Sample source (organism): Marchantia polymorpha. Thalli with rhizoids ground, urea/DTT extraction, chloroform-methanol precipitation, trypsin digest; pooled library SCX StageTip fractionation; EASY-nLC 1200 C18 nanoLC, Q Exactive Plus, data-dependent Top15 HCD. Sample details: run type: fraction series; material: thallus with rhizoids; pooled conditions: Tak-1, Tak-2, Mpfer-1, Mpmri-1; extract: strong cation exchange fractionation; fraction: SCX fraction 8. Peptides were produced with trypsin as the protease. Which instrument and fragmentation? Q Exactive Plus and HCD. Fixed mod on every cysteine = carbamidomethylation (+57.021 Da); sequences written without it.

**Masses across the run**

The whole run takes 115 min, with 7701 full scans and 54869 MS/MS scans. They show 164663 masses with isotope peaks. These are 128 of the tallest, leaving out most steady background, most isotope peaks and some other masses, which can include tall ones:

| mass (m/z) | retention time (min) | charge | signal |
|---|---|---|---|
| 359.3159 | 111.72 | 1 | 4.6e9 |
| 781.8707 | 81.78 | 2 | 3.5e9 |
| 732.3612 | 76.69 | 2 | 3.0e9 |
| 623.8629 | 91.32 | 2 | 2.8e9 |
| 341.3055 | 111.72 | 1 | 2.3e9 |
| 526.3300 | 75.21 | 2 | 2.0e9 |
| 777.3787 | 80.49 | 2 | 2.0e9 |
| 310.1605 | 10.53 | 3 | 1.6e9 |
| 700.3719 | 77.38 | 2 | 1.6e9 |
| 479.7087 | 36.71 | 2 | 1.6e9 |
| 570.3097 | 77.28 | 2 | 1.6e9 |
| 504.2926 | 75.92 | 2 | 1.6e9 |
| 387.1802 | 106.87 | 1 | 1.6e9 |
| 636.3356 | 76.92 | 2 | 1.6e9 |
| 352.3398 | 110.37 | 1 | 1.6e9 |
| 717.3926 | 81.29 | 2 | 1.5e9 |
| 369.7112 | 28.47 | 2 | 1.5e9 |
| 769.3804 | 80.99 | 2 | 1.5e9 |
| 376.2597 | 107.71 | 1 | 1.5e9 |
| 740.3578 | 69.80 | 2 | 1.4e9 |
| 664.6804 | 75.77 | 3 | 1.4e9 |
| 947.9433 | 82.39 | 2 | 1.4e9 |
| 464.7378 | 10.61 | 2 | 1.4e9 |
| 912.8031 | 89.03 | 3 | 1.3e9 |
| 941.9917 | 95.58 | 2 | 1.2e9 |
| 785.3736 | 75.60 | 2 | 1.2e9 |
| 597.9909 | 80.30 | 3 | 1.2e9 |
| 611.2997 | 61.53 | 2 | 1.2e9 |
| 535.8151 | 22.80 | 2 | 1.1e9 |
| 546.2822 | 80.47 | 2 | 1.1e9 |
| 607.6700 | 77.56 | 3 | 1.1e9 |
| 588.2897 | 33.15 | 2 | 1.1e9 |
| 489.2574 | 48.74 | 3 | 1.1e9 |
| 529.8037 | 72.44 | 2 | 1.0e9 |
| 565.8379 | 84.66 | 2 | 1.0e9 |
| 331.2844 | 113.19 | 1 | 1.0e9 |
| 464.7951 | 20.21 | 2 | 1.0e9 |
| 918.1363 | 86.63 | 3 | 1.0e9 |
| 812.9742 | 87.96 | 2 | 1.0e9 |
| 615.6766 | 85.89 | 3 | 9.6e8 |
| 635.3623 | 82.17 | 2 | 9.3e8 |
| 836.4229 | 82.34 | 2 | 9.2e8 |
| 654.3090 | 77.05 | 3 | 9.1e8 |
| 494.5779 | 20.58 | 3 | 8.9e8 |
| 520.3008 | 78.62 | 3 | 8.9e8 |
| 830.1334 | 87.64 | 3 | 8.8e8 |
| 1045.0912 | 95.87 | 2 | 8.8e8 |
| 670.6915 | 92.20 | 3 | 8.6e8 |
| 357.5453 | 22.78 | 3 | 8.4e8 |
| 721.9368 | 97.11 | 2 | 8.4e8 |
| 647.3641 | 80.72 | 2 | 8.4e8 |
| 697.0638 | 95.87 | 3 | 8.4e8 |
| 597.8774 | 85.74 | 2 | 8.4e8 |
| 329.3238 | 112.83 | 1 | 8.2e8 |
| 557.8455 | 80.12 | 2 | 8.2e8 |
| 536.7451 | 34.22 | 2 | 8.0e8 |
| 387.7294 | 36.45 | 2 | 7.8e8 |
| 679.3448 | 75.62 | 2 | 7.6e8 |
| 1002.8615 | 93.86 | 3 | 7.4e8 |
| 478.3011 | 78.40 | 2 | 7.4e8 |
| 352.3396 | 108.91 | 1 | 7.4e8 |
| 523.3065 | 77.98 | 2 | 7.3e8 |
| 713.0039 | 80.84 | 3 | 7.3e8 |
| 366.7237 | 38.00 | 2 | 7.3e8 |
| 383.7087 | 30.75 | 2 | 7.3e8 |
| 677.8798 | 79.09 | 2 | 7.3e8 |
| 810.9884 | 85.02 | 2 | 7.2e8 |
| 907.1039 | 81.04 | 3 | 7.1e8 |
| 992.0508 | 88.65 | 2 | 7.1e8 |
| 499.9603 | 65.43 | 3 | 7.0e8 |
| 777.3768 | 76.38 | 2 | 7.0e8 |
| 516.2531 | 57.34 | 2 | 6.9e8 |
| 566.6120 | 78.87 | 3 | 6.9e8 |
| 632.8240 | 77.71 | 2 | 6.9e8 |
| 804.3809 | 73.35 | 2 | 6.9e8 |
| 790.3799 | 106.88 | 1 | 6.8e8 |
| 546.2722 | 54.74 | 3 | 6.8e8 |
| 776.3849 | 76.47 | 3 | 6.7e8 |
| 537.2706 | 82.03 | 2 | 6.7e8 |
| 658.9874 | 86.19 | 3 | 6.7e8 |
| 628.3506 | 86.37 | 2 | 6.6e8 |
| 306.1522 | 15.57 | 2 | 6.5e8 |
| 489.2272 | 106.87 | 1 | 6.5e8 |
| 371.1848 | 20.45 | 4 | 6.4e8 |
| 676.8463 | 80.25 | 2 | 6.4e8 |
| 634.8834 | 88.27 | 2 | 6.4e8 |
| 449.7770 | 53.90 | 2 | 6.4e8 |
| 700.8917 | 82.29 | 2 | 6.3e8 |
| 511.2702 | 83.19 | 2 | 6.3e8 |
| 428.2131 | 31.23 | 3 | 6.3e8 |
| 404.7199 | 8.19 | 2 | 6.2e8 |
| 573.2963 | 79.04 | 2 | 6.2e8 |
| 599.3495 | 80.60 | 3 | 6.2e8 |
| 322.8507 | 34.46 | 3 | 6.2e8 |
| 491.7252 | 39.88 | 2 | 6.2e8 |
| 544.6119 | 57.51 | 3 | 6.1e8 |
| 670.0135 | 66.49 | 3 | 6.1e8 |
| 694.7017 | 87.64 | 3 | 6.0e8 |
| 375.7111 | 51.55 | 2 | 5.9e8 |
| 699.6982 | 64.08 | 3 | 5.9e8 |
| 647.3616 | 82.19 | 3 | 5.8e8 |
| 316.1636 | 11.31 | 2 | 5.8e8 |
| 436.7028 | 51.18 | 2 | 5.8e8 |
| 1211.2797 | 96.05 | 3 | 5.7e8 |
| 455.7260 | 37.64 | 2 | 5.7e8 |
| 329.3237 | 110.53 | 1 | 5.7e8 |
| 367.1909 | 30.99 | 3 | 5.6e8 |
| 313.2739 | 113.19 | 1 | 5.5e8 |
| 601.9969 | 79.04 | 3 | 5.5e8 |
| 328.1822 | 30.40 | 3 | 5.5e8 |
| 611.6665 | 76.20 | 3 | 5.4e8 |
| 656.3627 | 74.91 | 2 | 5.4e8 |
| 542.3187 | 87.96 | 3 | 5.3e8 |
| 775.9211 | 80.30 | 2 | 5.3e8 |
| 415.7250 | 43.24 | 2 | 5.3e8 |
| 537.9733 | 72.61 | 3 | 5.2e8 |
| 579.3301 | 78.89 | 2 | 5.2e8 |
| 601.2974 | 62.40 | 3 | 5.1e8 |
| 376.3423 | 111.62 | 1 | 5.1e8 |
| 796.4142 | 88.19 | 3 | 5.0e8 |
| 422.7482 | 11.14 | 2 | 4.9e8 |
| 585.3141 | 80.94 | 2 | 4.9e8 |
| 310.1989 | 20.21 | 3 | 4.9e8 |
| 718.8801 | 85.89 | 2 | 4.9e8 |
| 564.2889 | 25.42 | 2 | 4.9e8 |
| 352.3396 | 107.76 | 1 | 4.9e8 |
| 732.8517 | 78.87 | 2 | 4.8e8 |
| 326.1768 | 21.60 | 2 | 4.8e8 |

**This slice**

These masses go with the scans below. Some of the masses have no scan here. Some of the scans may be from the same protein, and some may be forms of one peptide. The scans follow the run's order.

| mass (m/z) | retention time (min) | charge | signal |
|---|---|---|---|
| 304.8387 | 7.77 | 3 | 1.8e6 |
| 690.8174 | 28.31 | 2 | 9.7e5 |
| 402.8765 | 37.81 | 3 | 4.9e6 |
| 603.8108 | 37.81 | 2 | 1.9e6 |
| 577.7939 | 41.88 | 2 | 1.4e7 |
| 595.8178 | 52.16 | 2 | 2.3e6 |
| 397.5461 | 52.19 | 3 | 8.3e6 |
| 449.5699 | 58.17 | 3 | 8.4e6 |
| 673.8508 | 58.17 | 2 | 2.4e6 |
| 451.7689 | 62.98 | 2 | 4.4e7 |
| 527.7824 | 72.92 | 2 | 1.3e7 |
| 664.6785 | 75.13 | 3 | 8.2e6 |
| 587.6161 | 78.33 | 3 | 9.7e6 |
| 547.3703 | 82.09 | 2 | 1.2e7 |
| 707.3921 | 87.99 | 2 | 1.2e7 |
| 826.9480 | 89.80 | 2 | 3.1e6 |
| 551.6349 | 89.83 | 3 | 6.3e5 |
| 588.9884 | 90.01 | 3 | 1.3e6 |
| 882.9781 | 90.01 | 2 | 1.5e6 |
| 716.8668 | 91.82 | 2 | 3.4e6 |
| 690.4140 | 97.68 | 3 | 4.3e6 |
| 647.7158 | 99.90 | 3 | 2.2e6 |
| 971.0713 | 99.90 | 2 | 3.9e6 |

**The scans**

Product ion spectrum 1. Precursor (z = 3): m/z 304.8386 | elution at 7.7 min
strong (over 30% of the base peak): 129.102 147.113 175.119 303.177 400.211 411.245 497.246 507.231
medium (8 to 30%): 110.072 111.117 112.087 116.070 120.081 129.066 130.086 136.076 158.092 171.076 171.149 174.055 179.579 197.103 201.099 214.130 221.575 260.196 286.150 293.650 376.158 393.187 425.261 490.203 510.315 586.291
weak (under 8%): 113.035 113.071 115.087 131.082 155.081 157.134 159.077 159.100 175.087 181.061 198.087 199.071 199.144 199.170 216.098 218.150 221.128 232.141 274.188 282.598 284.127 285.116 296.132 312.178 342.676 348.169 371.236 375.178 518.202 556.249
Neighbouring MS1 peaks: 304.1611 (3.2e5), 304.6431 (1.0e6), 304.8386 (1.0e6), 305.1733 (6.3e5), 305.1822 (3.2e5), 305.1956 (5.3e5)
First choice: LGRPADQR (95%)
Source protein: Large ribosomal subunit protein bL17c (AXG93_424s1000, A0A176WBI7)
Annotated peaks: imm. R-NH3 = 112.087 | y1-NH3 = 158.092 | y1 = 175.119 | y2-NH3 = 286.150 | y5++ = 293.650 | y2 = 303.177 | y7++ = 400.211 | y5 = 586.291

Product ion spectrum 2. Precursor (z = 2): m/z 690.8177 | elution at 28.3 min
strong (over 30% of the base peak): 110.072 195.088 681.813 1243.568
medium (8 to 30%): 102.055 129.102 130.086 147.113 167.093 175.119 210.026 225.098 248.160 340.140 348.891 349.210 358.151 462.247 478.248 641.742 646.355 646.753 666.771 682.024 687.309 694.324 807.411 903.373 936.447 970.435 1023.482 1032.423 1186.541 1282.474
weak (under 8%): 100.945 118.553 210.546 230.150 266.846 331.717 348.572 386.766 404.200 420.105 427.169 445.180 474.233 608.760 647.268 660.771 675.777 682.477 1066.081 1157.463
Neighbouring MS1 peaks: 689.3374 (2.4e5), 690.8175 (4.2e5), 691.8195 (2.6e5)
First choice: HGYSEISEETTK (99%)
Source protein: Uncharacterized protein (AXG93_3911s1710, A0A176W366)
Annotated peaks: imm. E = 102.055 | imm. H = 110.072 | y1-H2O = 129.102 | y1-NH3 = 130.086 | y1 = 147.113 | a2 = 167.093 | b2 = 195.088 | y2-H2O = 230.150 | y2 = 248.160 | b3-H2O = 340.140 | y3 = 349.210 | b3 = 358.151 | b4-H2O = 427.169 | b4 = 445.180 | y4 = 478.248 | b11-H2O++ = 608.760 | p-H2O++ = 681.813 | b6 = 687.309 | y6 = 694.324 | y7 = 807.411 | b8 = 903.373 | y8 = 936.447 | y9 = 1023.482 | b9 = 1032.423 | y10 = 1186.541 | y11 = 1243.568

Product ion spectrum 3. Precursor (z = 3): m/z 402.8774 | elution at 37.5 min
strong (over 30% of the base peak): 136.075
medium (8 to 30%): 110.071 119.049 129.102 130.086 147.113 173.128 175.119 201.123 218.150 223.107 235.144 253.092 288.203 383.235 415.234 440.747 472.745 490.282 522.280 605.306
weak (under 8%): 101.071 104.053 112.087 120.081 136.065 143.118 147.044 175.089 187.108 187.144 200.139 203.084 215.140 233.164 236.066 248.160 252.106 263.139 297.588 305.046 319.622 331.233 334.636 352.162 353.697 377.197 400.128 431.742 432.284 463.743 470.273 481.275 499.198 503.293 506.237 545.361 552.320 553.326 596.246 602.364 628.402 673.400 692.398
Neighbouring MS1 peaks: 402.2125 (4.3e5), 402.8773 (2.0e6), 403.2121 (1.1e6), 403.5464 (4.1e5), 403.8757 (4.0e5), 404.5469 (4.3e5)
First choice: YVDHM(ox)ITLAK (99%)
Source protein: Large ribosomal subunit protein bL17c (AXG93_424s1000, A0A176WBI7)
Annotated peaks: imm. M = 104.053 | imm. H = 110.071 | y1-H2O = 129.102 | y1-NH3 = 130.086 | imm. Y = 136.075 | y1 = 147.113 | internal IT-CO = 187.144 | y2-H2O = 200.139 | y2-NH3 = 201.123 | internal IT = 215.140 | y2 = 218.150 | a2 = 235.144 | internal DH = 253.092 | b2 = 263.139 | y3 = 331.233 | internal VDH = 352.162 | y7-CH4SO++ = 383.235 | internal DHM(ox) = 400.128 | y7++ = 415.234 | y4 = 432.284 | y8-CH4SO++ = 440.747 | y8-H2O++ = 463.743 | y8++ = 472.745 | y9-CH4SO++ = 490.282 | internal VDHM(ox) = 499.198 | y9++ = 522.280 | y5 = 545.361 | y6-CH4SO = 628.402 | y6 = 692.398

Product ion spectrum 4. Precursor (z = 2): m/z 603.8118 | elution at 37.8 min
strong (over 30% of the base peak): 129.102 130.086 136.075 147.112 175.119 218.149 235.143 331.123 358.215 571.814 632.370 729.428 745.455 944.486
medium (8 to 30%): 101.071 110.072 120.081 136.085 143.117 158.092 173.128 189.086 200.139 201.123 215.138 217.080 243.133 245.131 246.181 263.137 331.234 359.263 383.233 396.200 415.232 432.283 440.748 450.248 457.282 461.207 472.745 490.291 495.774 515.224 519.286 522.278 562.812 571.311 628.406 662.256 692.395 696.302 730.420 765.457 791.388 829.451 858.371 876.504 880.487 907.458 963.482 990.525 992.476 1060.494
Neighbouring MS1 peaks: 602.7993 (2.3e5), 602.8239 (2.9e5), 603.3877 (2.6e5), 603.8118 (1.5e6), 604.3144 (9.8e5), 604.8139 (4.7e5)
Same neutral mass as scan 3, at another charge and at about the same time. Recurring here: scan 3's y1, y2, y3, y4, y6, y7++, y8++ and y9++.
First choice: YVDHM(ox)ITLAK (99%)
Source protein: Large ribosomal subunit protein bL17c (AXG93_424s1000, A0A176WBI7)
Annotated peaks: imm. H = 110.072 | y1-H2O = 129.102 | y1-NH3 = 130.086 | imm. Y = 136.075 | y1 = 147.112 | y2-H2O = 200.139 | y2-NH3 = 201.123 | internal IT = 215.138 | y2 = 218.149 | a2 = 235.143 | b2-H2O = 245.131 | b2 = 263.137 | y3 = 331.234 | y7-CH4SO++ = 383.233 | y7++ = 415.232 | y4 = 432.283 | y8-CH4SO++ = 440.748 | y8++ = 472.745 | b4 = 515.224 | y9++ = 522.278 | p-CH4SO++ = 571.814 | b5 = 662.256 | y6 = 692.395 | y7-CH4SO = 765.457 | y7 = 829.451 | b7-H2O = 858.371 | y8-CH4SO = 880.487 | y8 = 944.486 | b9 = 1060.494

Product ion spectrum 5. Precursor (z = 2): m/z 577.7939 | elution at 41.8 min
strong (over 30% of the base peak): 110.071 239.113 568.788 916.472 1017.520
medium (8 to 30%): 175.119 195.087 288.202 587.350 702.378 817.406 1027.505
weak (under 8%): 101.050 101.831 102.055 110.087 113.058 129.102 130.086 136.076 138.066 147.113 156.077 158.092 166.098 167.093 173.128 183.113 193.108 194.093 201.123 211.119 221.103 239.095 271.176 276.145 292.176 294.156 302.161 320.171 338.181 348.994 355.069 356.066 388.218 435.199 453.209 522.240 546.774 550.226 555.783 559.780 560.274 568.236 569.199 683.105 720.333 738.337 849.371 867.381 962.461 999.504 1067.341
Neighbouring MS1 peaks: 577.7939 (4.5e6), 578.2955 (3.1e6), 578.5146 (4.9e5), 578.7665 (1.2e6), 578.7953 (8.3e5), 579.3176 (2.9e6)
First choice: HTVDDGLELR (99%)
Source protein: Cullin-associated NEDD8-dissociated protein 1 (Mp_1g02440, A0AAF6AKQ6)
Annotated peaks: imm. E = 102.055 | imm. H = 110.071 | y1-NH3 = 158.092 | internal TV-CO = 173.128 | y1 = 175.119 | internal TV-H2O = 183.113 | internal TV = 201.123 | a2 = 211.119 | b2-H2O = 221.103 | b2 = 239.113 | y2-NH3 = 271.176 | y2 = 288.202 | b3-H2O = 320.171 | b3 = 338.181 | b4-H2O = 435.199 | b4 = 453.209 | b5-H2O = 550.226 | b5 = 568.236 | p-H2O++ = 568.788 | y5 = 587.350 | y6 = 702.378 | b7-H2O = 720.333 | b7 = 738.337 | y7 = 817.406 | b8-H2O = 849.371 | b8 = 867.381 | y8 = 916.472 | b9-H2O = 962.461 | y9-H2O = 999.504 | y9 = 1017.520

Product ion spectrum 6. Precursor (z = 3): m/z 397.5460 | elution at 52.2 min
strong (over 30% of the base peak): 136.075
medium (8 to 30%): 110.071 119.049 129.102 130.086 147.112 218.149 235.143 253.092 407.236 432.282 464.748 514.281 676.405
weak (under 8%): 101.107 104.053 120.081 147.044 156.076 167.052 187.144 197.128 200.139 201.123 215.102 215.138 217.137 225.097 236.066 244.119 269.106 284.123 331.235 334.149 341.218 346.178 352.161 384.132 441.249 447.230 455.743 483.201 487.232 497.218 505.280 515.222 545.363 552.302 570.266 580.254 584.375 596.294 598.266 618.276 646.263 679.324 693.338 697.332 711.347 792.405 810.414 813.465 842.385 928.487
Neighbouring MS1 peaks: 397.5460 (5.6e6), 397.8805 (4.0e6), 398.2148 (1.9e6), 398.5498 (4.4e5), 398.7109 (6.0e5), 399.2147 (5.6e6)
Compared with scan 4, the neutral mass is about 15.99 Da lighter. The peaks in common include scan 4's b4, y1, y2, y3 and y4. Shifted by that mass, divided by the ion's charge: that scan's b5 to 646.263, y6 to 676.405, y7 to 813.465, y7++ to 407.236, y8 to 928.487.
First choice: YVDHMITLAK (99%)
Source protein: Large ribosomal subunit protein bL17c (AXG93_424s1000, A0A176WBI7)
Annotated peaks: imm. K = 101.107 | imm. M = 104.053 | imm. H = 110.071 | y1-H2O = 129.102 | y1-NH3 = 130.086 | imm. Y = 136.075 | y1 = 147.112 | internal IT-CO = 187.144 | internal IT-H2O = 197.128 | y2-H2O = 200.139 | y2-NH3 = 201.123 | internal VD = 215.102 | internal IT = 215.138 | y2 = 218.149 | internal DH-CO = 225.097 | a2 = 235.143 | internal DH = 253.092 | internal HM = 269.106 | y3 = 331.235 | internal MIT = 346.178 | internal VDH = 352.161 | internal DHM = 384.132 | y7++ = 407.236 | y4 = 432.282 | y8-H2O++ = 455.743 | y8++ = 464.748 | internal VDHM = 483.201 | a4 = 487.232 | b4-H2O = 497.218 | y9-H2O++ = 505.280 | y9++ = 514.281 | b4 = 515.222 | y5 = 545.363 | b5 = 646.263 | y6 = 676.405 | y7 = 813.465 | b7-H2O = 842.385 | y8 = 928.487

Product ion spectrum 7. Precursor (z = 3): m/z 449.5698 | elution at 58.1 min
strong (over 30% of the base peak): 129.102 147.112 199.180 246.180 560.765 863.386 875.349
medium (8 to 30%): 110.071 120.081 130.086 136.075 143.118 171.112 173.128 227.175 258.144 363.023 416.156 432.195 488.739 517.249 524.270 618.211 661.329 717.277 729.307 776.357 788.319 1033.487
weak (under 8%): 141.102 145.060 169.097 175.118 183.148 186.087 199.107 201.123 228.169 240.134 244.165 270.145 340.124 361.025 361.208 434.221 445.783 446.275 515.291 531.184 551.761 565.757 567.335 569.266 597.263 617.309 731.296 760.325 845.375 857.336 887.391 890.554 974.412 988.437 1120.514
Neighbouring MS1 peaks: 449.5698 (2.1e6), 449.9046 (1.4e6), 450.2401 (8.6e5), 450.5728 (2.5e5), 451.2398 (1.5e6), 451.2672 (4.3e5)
First choice: LLSGLSDHYDVK (99%)
Source protein: Cullin-associated NEDD8-dissociated protein 1 (Mp_1g02440, A0AAF6AKQ6)
Annotated peaks: imm. H = 110.071 | y1-H2O = 129.102 | y1-NH3 = 130.086 | imm. Y = 136.075 | internal GL-CO = 143.118 | internal SG = 145.060 | y1 = 147.112 | internal GL = 171.112 | internal LS-CO = 173.128 | a2 = 199.180 | internal LS = 201.123 | b2 = 227.175 | y2-H2O = 228.169 | internal LSG-H2O = 240.134 | y2 = 246.180 | internal LSG = 258.144 | internal SDH = 340.124 | y3 = 361.208 | internal DHY = 416.156 | y7++ = 432.195 | y8++ = 488.739 | y9++ = 517.249 | y4 = 524.270 | internal DHYD = 531.184 | y10-H2O++ = 551.761 | y10++ = 560.765 | y11++ = 617.309 | y5 = 661.329 | y6 = 776.357 | y7-H2O = 845.375 | y7 = 863.386 | y9 = 1033.487 | y10 = 1120.514

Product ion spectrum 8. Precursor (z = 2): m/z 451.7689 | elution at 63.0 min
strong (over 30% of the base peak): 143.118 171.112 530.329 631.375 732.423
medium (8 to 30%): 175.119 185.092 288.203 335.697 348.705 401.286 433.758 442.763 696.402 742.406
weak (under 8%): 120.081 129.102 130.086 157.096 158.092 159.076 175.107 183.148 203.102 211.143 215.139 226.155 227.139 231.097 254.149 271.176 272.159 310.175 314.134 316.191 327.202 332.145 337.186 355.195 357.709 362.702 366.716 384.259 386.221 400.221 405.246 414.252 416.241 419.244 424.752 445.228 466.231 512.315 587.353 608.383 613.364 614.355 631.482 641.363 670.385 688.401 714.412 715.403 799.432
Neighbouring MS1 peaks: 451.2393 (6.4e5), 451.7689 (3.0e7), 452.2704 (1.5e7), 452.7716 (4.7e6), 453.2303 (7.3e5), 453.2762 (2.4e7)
First choice: GLTTELLR (99%)
Source protein: Large ribosomal subunit protein bL17c (AXG93_424s1000, A0A176WBI7)
Annotated peaks: a2 = 143.118 | y1-NH3 = 158.092 | b2 = 171.112 | internal TT-CO = 175.107 | y1 = 175.119 | internal TT-H2O = 185.092 | internal TT = 203.102 | internal LT = 215.139 | internal TE = 231.097 | b3-H2O = 254.149 | y2-NH3 = 271.176 | b3 = 272.159 | y2 = 288.203 | internal TTE-H2O = 314.134 | y5++ = 316.191 | internal TTE = 332.145 | b4-H2O = 355.195 | y6-H2O++ = 357.709 | y6++ = 366.716 | y3-NH3 = 384.259 | y3 = 401.286 | y7-H2O++ = 414.252 | p-H2O++ = 442.763 | internal LTTE = 445.228 | y4-H2O = 512.315 | y4 = 530.329 | y5-H2O = 613.364 | y5-NH3 = 614.355 | y5 = 631.375 | y6-H2O = 714.412 | y6-NH3 = 715.403 | y6 = 732.423

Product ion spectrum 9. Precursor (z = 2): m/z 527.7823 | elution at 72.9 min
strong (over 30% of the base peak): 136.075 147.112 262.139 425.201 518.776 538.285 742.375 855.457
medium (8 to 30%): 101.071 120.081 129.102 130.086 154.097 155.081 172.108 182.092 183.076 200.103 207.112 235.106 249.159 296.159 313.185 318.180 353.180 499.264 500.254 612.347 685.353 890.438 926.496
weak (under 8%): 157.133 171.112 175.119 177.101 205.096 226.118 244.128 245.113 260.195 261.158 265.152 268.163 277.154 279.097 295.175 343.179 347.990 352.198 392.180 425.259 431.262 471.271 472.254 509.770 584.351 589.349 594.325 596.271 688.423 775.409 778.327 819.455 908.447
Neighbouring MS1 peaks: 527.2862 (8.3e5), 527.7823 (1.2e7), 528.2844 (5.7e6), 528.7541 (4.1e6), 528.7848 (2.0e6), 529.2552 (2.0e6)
First choice: QALGFLYDK (99%)
Source protein: Large ribosomal subunit protein bL17c (AXG93_424s1000, A0A176WBI7)
Annotated peaks: a1 = 101.071 | imm. F = 120.081 | y1-H2O = 129.102 | y1-NH3 = 130.086 | imm. Y = 136.075 | y1 = 147.112 | internal LG = 171.112 | a2 = 172.108 | internal GF-CO = 177.101 | b2-H2O = 182.092 | b2-NH3 = 183.076 | b2 = 200.103 | internal GF = 205.096 | y2-H2O = 244.128 | y2-NH3 = 245.113 | internal LY-CO = 249.159 | internal FL = 261.158 | y2 = 262.139 | internal LY = 277.154 | internal YD = 279.097 | b3-H2O = 295.175 | b3-NH3 = 296.159 | b3 = 313.185 | internal LGF = 318.180 | y5++ = 343.179 | b4-H2O = 352.198 | b4-NH3 = 353.180 | internal LYD = 392.180 | y3 = 425.201 | internal LGFL = 431.262 | b5-H2O = 499.264 | b5-NH3 = 500.254 | p-H2O++ = 518.776 | y4 = 538.285 | b6-H2O = 612.347 | y5 = 685.353 | y6 = 742.375 | b7-H2O = 775.409 | y7 = 855.457 | b8-H2O = 890.438 | b8 = 908.447 | y8 = 926.496

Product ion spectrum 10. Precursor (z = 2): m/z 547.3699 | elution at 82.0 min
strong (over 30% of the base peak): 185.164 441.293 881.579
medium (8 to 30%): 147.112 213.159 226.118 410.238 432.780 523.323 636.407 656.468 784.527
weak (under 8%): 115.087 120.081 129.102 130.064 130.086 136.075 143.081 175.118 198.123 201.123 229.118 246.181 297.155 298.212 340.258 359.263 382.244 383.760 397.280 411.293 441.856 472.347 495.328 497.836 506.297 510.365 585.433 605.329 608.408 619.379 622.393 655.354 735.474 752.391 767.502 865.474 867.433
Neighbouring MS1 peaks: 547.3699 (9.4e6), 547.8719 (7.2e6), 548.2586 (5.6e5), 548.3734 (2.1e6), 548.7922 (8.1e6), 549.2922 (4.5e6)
First choice: VLPQALILVK (99%)
Source protein: Cullin-associated NEDD8-dissociated protein 1 (Mp_1g02440, A0AAF6AKQ6)
Annotated peaks: y1-H2O = 129.102 | y1-NH3 = 130.086 | y1 = 147.112 | a2 = 185.164 | internal PQ-CO = 198.123 | b2 = 213.159 | internal PQ = 226.118 | y2 = 246.181 | internal PQA = 297.155 | internal ALI = 298.212 | internal LIL = 340.258 | y3 = 359.263 | internal LPQA = 410.238 | internal ALIL = 411.293 | y8-NH3++ = 432.780 | y8++ = 441.293 | y4 = 472.347 | y9++ = 497.836 | internal PQALI = 523.323 | y5 = 585.433 | b6 = 622.393 | internal PQALIL = 636.407 | y6 = 656.468 | b7 = 735.474 | y7-NH3 = 767.502 | y7 = 784.527 | y8 = 881.579

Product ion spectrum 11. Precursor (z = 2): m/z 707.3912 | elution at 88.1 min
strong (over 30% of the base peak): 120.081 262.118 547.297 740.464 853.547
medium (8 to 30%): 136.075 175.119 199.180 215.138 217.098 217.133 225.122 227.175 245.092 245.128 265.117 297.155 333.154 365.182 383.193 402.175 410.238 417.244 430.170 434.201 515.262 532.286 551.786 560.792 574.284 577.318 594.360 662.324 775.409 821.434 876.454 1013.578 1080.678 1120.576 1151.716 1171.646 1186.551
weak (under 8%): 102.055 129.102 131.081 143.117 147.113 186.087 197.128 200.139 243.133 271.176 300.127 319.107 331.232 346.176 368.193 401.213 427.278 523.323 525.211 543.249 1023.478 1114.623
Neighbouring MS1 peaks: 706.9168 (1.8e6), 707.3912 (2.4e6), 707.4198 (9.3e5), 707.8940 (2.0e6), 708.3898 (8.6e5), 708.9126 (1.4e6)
First choice: ELGTCLPLLLER (99%)
Source protein: Cullin-associated NEDD8-dissociated protein 1 (Mp_1g02440, A0AAF6AKQ6)
Annotated peaks: a1 = 102.055 | y1 = 175.119 | a2 = 215.138 | b2-H2O = 225.122 | b2 = 243.133 | internal GTC = 319.107 | b4-H2O = 383.193 | y3 = 417.244 | y7++ = 427.278 | y10-H2O++ = 577.318 | y6 = 740.464 | y7 = 853.547 | y8 = 1013.578 | y9 = 1114.623 | y10 = 1171.646
Apparently also in the isolation window: FNAGGIPAQLLALK (2+, m/z 706.92): y1 = 147.113 | b2 = 262.118 | y3 = 331.232 | b3 = 333.154 | y11 = 1080.678 | y12 = 1151.716

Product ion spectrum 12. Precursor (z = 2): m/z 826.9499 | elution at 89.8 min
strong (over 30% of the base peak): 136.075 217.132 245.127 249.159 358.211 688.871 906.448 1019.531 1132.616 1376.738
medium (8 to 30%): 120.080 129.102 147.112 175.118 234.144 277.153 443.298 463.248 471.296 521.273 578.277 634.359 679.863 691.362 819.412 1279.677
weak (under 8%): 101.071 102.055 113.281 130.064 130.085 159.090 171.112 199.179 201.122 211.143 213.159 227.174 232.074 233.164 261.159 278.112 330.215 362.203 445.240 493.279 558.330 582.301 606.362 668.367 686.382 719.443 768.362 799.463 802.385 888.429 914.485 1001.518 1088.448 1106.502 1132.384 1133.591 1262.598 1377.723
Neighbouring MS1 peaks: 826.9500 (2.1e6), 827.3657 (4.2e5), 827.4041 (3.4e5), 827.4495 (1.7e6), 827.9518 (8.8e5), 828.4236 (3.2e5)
First choice: YLPFILSQIDTQSK (99%)
Source protein: Cullin-associated NEDD8-dissociated protein 1 (Mp_1g02440, A0AAF6AKQ6)
Annotated peaks: imm. Q = 101.071 | imm. F = 120.080 | y1-H2O = 129.102 | y1-NH3 = 130.085 | imm. Y = 136.075 | y1 = 147.112 | internal IL-CO = 199.179 | internal LS = 201.122 | internal LP = 211.143 | internal PF-CO = 217.132 | internal IL = 227.174 | internal FI-CO = 233.164 | y2 = 234.144 | internal PF = 245.127 | a2 = 249.159 | internal FI = 261.159 | b2 = 277.153 | internal LPF = 358.211 | y3 = 362.203 | y4-H2O = 445.240 | y4 = 463.248 | internal LPFI = 471.296 | a4 = 493.279 | b4 = 521.273 | y5 = 578.277 | a5 = 606.362 | b5 = 634.359 | y12-H2O++ = 679.863 | internal PFILSQ = 686.382 | y12++ = 688.871 | y6 = 691.362 | y7-NH3 = 802.385 | y7 = 819.412 | y8-H2O = 888.429 | y8 = 906.448 | y9-H2O = 1001.518 | y9 = 1019.531 | y10 = 1132.616 | y11 = 1279.677 | y12 = 1376.738

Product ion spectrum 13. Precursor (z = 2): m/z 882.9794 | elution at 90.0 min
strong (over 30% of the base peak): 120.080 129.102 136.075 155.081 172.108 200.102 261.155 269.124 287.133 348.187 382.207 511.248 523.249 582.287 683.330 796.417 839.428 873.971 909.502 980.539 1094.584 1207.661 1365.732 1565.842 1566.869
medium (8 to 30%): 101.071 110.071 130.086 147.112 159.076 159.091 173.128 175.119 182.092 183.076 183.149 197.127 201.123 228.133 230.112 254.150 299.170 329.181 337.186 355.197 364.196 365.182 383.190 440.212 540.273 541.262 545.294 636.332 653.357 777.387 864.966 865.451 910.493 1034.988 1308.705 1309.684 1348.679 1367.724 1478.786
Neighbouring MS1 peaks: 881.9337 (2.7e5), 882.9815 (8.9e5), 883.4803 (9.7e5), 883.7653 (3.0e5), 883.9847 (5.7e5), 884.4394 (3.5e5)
First choice: QASLGTLNALLTAYSNK (99%)
Source protein: Cullin-associated NEDD8-dissociated protein 1 (Mp_1g02440, A0AAF6AKQ6)
Annotated peaks: a1 = 101.071 | y1-H2O = 129.102 | y1-NH3 = 130.086 | imm. Y = 136.075 | y1 = 147.112 | internal AS = 159.076 | a2 = 172.108 | internal SL-CO = 173.128 | b2-H2O = 182.092 | b2-NH3 = 183.076 | b2 = 200.102 | internal SL = 201.123 | internal LN = 228.133 | y2 = 261.155 | b3-H2O = 269.124 | b3 = 287.133 | internal LNA = 299.170 | internal TLN = 329.181 | y3 = 348.187 | b4-H2O = 382.207 | b4-NH3 = 383.190 | b5-NH3 = 440.212 | y4 = 511.248 | b6-H2O = 540.273 | b6-NH3 = 541.262 | y5 = 582.287 | b7-H2O = 653.357 | y6 = 683.330 | y7 = 796.417 | b9-NH3 = 839.428 | p-H2O++ = 873.971 | y8 = 909.502 | y9 = 980.539 | y10 = 1094.584 | y11 = 1207.661 | y12 = 1308.705 | y13 = 1365.732 | y15 = 1565.842

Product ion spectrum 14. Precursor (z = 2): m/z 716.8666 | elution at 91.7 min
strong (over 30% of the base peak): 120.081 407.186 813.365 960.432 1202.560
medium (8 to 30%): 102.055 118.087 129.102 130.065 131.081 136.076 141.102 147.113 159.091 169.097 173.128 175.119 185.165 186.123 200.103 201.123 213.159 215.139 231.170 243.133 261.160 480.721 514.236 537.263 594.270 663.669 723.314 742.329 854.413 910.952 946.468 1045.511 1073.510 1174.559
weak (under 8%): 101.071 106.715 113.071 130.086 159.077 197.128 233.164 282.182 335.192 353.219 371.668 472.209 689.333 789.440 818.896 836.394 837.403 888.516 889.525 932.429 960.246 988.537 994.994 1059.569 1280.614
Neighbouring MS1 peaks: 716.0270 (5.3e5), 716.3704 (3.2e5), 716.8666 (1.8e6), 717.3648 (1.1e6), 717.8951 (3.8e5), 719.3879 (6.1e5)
First choice: RGDNAPMAFIELV (99%)
Source protein: Large ribosomal subunit protein bL17c (AXG93_424s1000, A0A176WBI7)
Annotated peaks: imm. E = 102.055 | y1 = 118.087 | imm. F = 120.081 | internal AP-CO = 141.102 | internal AP = 169.097 | y2-H2O = 213.159 | internal IE-CO = 215.139 | y2 = 231.170 | internal FI-CO = 233.164 | internal IE = 243.133 | internal FI = 261.160 | b7++ = 371.668 | b8++ = 407.186 | b9-NH3++ = 472.209 | b9++ = 480.721 | b5 = 514.236 | b10++ = 537.263 | internal PMAFIE = 689.333 | b7 = 742.329 | b8 = 813.365 | b9 = 960.432 | b10 = 1073.510 | a11 = 1174.559 | b11 = 1202.560

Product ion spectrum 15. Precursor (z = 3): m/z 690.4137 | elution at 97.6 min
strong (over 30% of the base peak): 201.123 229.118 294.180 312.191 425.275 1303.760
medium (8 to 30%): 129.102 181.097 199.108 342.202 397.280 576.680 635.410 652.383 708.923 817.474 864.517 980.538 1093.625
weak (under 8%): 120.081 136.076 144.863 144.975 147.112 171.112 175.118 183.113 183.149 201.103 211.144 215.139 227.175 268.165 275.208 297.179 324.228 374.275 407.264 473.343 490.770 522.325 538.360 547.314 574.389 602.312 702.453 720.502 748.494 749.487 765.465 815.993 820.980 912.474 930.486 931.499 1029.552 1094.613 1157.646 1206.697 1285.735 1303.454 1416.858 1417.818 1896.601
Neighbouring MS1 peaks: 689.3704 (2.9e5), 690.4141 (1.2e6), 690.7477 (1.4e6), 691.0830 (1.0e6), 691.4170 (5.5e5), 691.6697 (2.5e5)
First choice: DLLPTLLPLLYDQTVVKK (99%)
Source protein: Cullin-associated NEDD8-dissociated protein 1 (Mp_1g02440, A0AAF6AKQ6)
Annotated peaks: y1-H2O = 129.102 | imm. Y = 136.076 | y1 = 147.112 | internal PT-CO = 171.112 | internal PT-H2O = 181.097 | internal LP-CO = 183.149 | internal PT = 199.108 | a2 = 201.123 | internal LP = 211.144 | internal TL = 215.139 | internal LL = 227.175 | b2 = 229.118 | y2 = 275.208 | internal LPT-H2O = 294.180 | internal LPT = 312.191 | internal LLP = 324.228 | b3 = 342.202 | y3 = 374.275 | internal LLPT = 425.275 | y4 = 473.343 | y8++ = 490.770 | internal PTLLP = 522.325 | y9++ = 547.314 | y5 = 574.389 | y15+++ = 576.680 | internal PLLYD = 602.312 | internal PTLLPL = 635.410 | y11++ = 652.383 | y6 = 702.453 | y12++ = 708.923 | y13++ = 765.465 | y14++ = 815.993 | y7 = 817.474 | y15++ = 864.517 | y8 = 980.538 | y9 = 1093.625 | y10 = 1206.697 | y11-H2O = 1285.735 | y11 = 1303.760 | y12 = 1416.858

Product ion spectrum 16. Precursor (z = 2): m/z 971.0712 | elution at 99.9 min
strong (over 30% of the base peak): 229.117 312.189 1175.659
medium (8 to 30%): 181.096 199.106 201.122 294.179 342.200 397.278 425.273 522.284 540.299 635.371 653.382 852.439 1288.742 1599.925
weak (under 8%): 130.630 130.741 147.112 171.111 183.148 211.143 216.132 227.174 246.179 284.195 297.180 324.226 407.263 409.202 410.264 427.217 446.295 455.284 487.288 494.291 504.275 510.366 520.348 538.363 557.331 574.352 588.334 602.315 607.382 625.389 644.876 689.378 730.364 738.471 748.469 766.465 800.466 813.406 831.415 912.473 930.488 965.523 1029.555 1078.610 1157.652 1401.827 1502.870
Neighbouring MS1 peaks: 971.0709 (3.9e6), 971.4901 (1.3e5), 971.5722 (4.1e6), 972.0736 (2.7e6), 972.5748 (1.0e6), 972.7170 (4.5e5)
Relative to scan 15, the neutral mass is about 128.09 Da lighter. Shared peaks include that scan's b2, b3 and y1. Shifted by that mass: scan 15's y3 to 246.179 (y2 here), y5 to 446.295 (y4 here), y6 to 574.352 (y5 here), y7 to 689.378 (y6 here), y8 to 852.439 (y7 here).
First choice: DLLPTLLPLLYDQTVVK (99%)
Source protein: Cullin-associated NEDD8-dissociated protein 1 (Mp_1g02440, A0AAF6AKQ6)
Annotated peaks: y1 = 147.112 | internal PT-CO = 171.111 | internal PT-H2O = 181.096 | internal LP-CO = 183.148 | internal PT = 199.106 | a2 = 201.122 | internal LP = 211.143 | internal LL = 227.174 | b2 = 229.117 | y2 = 246.179 | internal LPT-H2O = 294.179 | internal LPT = 312.189 | internal LLP = 324.226 | b3 = 342.200 | internal LLPT = 425.273 | y4 = 446.295 | internal PLLY = 487.288 | b5-H2O = 522.284 | b5 = 540.299 | y5-NH3 = 557.331 | y5 = 574.352 | y10++ = 588.334 | internal PLLYD = 602.315 | a6 = 625.389 | b6-H2O = 635.371 | y11++ = 644.876 | b6 = 653.382 | y6 = 689.378 | a7 = 738.471 | b7 = 766.465 | y14++ = 800.466 | y7 = 852.439 | y8 = 965.523 | y9 = 1078.610 | y10-H2O = 1157.652 | y10 = 1175.659 | y11 = 1288.742 | y12 = 1401.827 | y13 = 1502.870 | y14 = 1599.925

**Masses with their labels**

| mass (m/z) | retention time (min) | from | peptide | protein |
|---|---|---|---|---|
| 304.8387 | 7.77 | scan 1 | LGRPADQR | Large ribosomal subunit protein bL17c (A0A176WBI7) |
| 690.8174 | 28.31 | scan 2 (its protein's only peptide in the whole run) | HGYSEISEETTK | Uncharacterized protein (A0A176W366) (rests on one peptide) |
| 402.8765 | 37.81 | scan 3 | YVDHM(ox)ITLAK | Large ribosomal subunit protein bL17c (A0A176WBI7) |
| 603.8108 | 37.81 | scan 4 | YVDHM(ox)ITLAK | Large ribosomal subunit protein bL17c (A0A176WBI7) |
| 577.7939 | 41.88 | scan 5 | HTVDDGLELR | Cullin-associated NEDD8-dissociated protein 1 (A0AAF6AKQ6) |
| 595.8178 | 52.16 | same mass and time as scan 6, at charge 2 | YVDHMITLAK | Large ribosomal subunit protein bL17c (A0A176WBI7) |
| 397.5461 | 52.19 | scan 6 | YVDHMITLAK | Large ribosomal subunit protein bL17c (A0A176WBI7) |
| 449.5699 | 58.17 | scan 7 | LLSGLSDHYDVK | Cullin-associated NEDD8-dissociated protein 1 (A0AAF6AKQ6) |
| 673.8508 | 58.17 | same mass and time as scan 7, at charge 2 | LLSGLSDHYDVK | Cullin-associated NEDD8-dissociated protein 1 (A0AAF6AKQ6) |
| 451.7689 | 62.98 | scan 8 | GLTTELLR | Large ribosomal subunit protein bL17c (A0A176WBI7) |
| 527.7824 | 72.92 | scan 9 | QALGFLYDK | Large ribosomal subunit protein bL17c (A0A176WBI7) |
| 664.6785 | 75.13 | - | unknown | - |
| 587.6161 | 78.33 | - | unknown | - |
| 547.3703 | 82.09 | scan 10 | VLPQALILVK | Cullin-associated NEDD8-dissociated protein 1 (A0AAF6AKQ6) |
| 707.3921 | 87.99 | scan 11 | ELGTCLPLLLER | Cullin-associated NEDD8-dissociated protein 1 (A0AAF6AKQ6) |
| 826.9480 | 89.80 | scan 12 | YLPFILSQIDTQSK | Cullin-associated NEDD8-dissociated protein 1 (A0AAF6AKQ6) |
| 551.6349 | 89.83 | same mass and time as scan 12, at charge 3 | YLPFILSQIDTQSK | Cullin-associated NEDD8-dissociated protein 1 (A0AAF6AKQ6) |
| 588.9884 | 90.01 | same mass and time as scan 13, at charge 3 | QASLGTLNALLTAYSNK | Cullin-associated NEDD8-dissociated protein 1 (A0AAF6AKQ6) |
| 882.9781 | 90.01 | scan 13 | QASLGTLNALLTAYSNK | Cullin-associated NEDD8-dissociated protein 1 (A0AAF6AKQ6) |
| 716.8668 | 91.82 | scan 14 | RGDNAPMAFIELV | Large ribosomal subunit protein bL17c (A0A176WBI7) |
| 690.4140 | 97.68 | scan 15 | DLLPTLLPLLYDQTVVKK | Cullin-associated NEDD8-dissociated protein 1 (A0AAF6AKQ6) |
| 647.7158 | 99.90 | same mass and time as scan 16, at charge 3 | DLLPTLLPLLYDQTVVK | Cullin-associated NEDD8-dissociated protein 1 (A0AAF6AKQ6) |
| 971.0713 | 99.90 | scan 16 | DLLPTLLPLLYDQTVVK | Cullin-associated NEDD8-dissociated protein 1 (A0AAF6AKQ6) |

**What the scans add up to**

- Scans 1, 3, 4, 6, 8, 9 and 14: 5 peptides of Large ribosomal subunit protein bL17c (AXG93_424s1000, A0A176WBI7). These scans cover residues 163-170, 176-183, 200-209, 218-226 and 257-269 of its 269 residues.
- Scans 5, 7, 10, 11, 12, 13, 15 and 16: 8 peptides of Cullin-associated NEDD8-dissociated protein 1 (Mp_1g02440, A0AAF6AKQ6). These scans cover residues 602-613, 663-679, 732-741, 890-903, 1048-1065, 1078-1087 and 1115-1126 of its 1238 residues.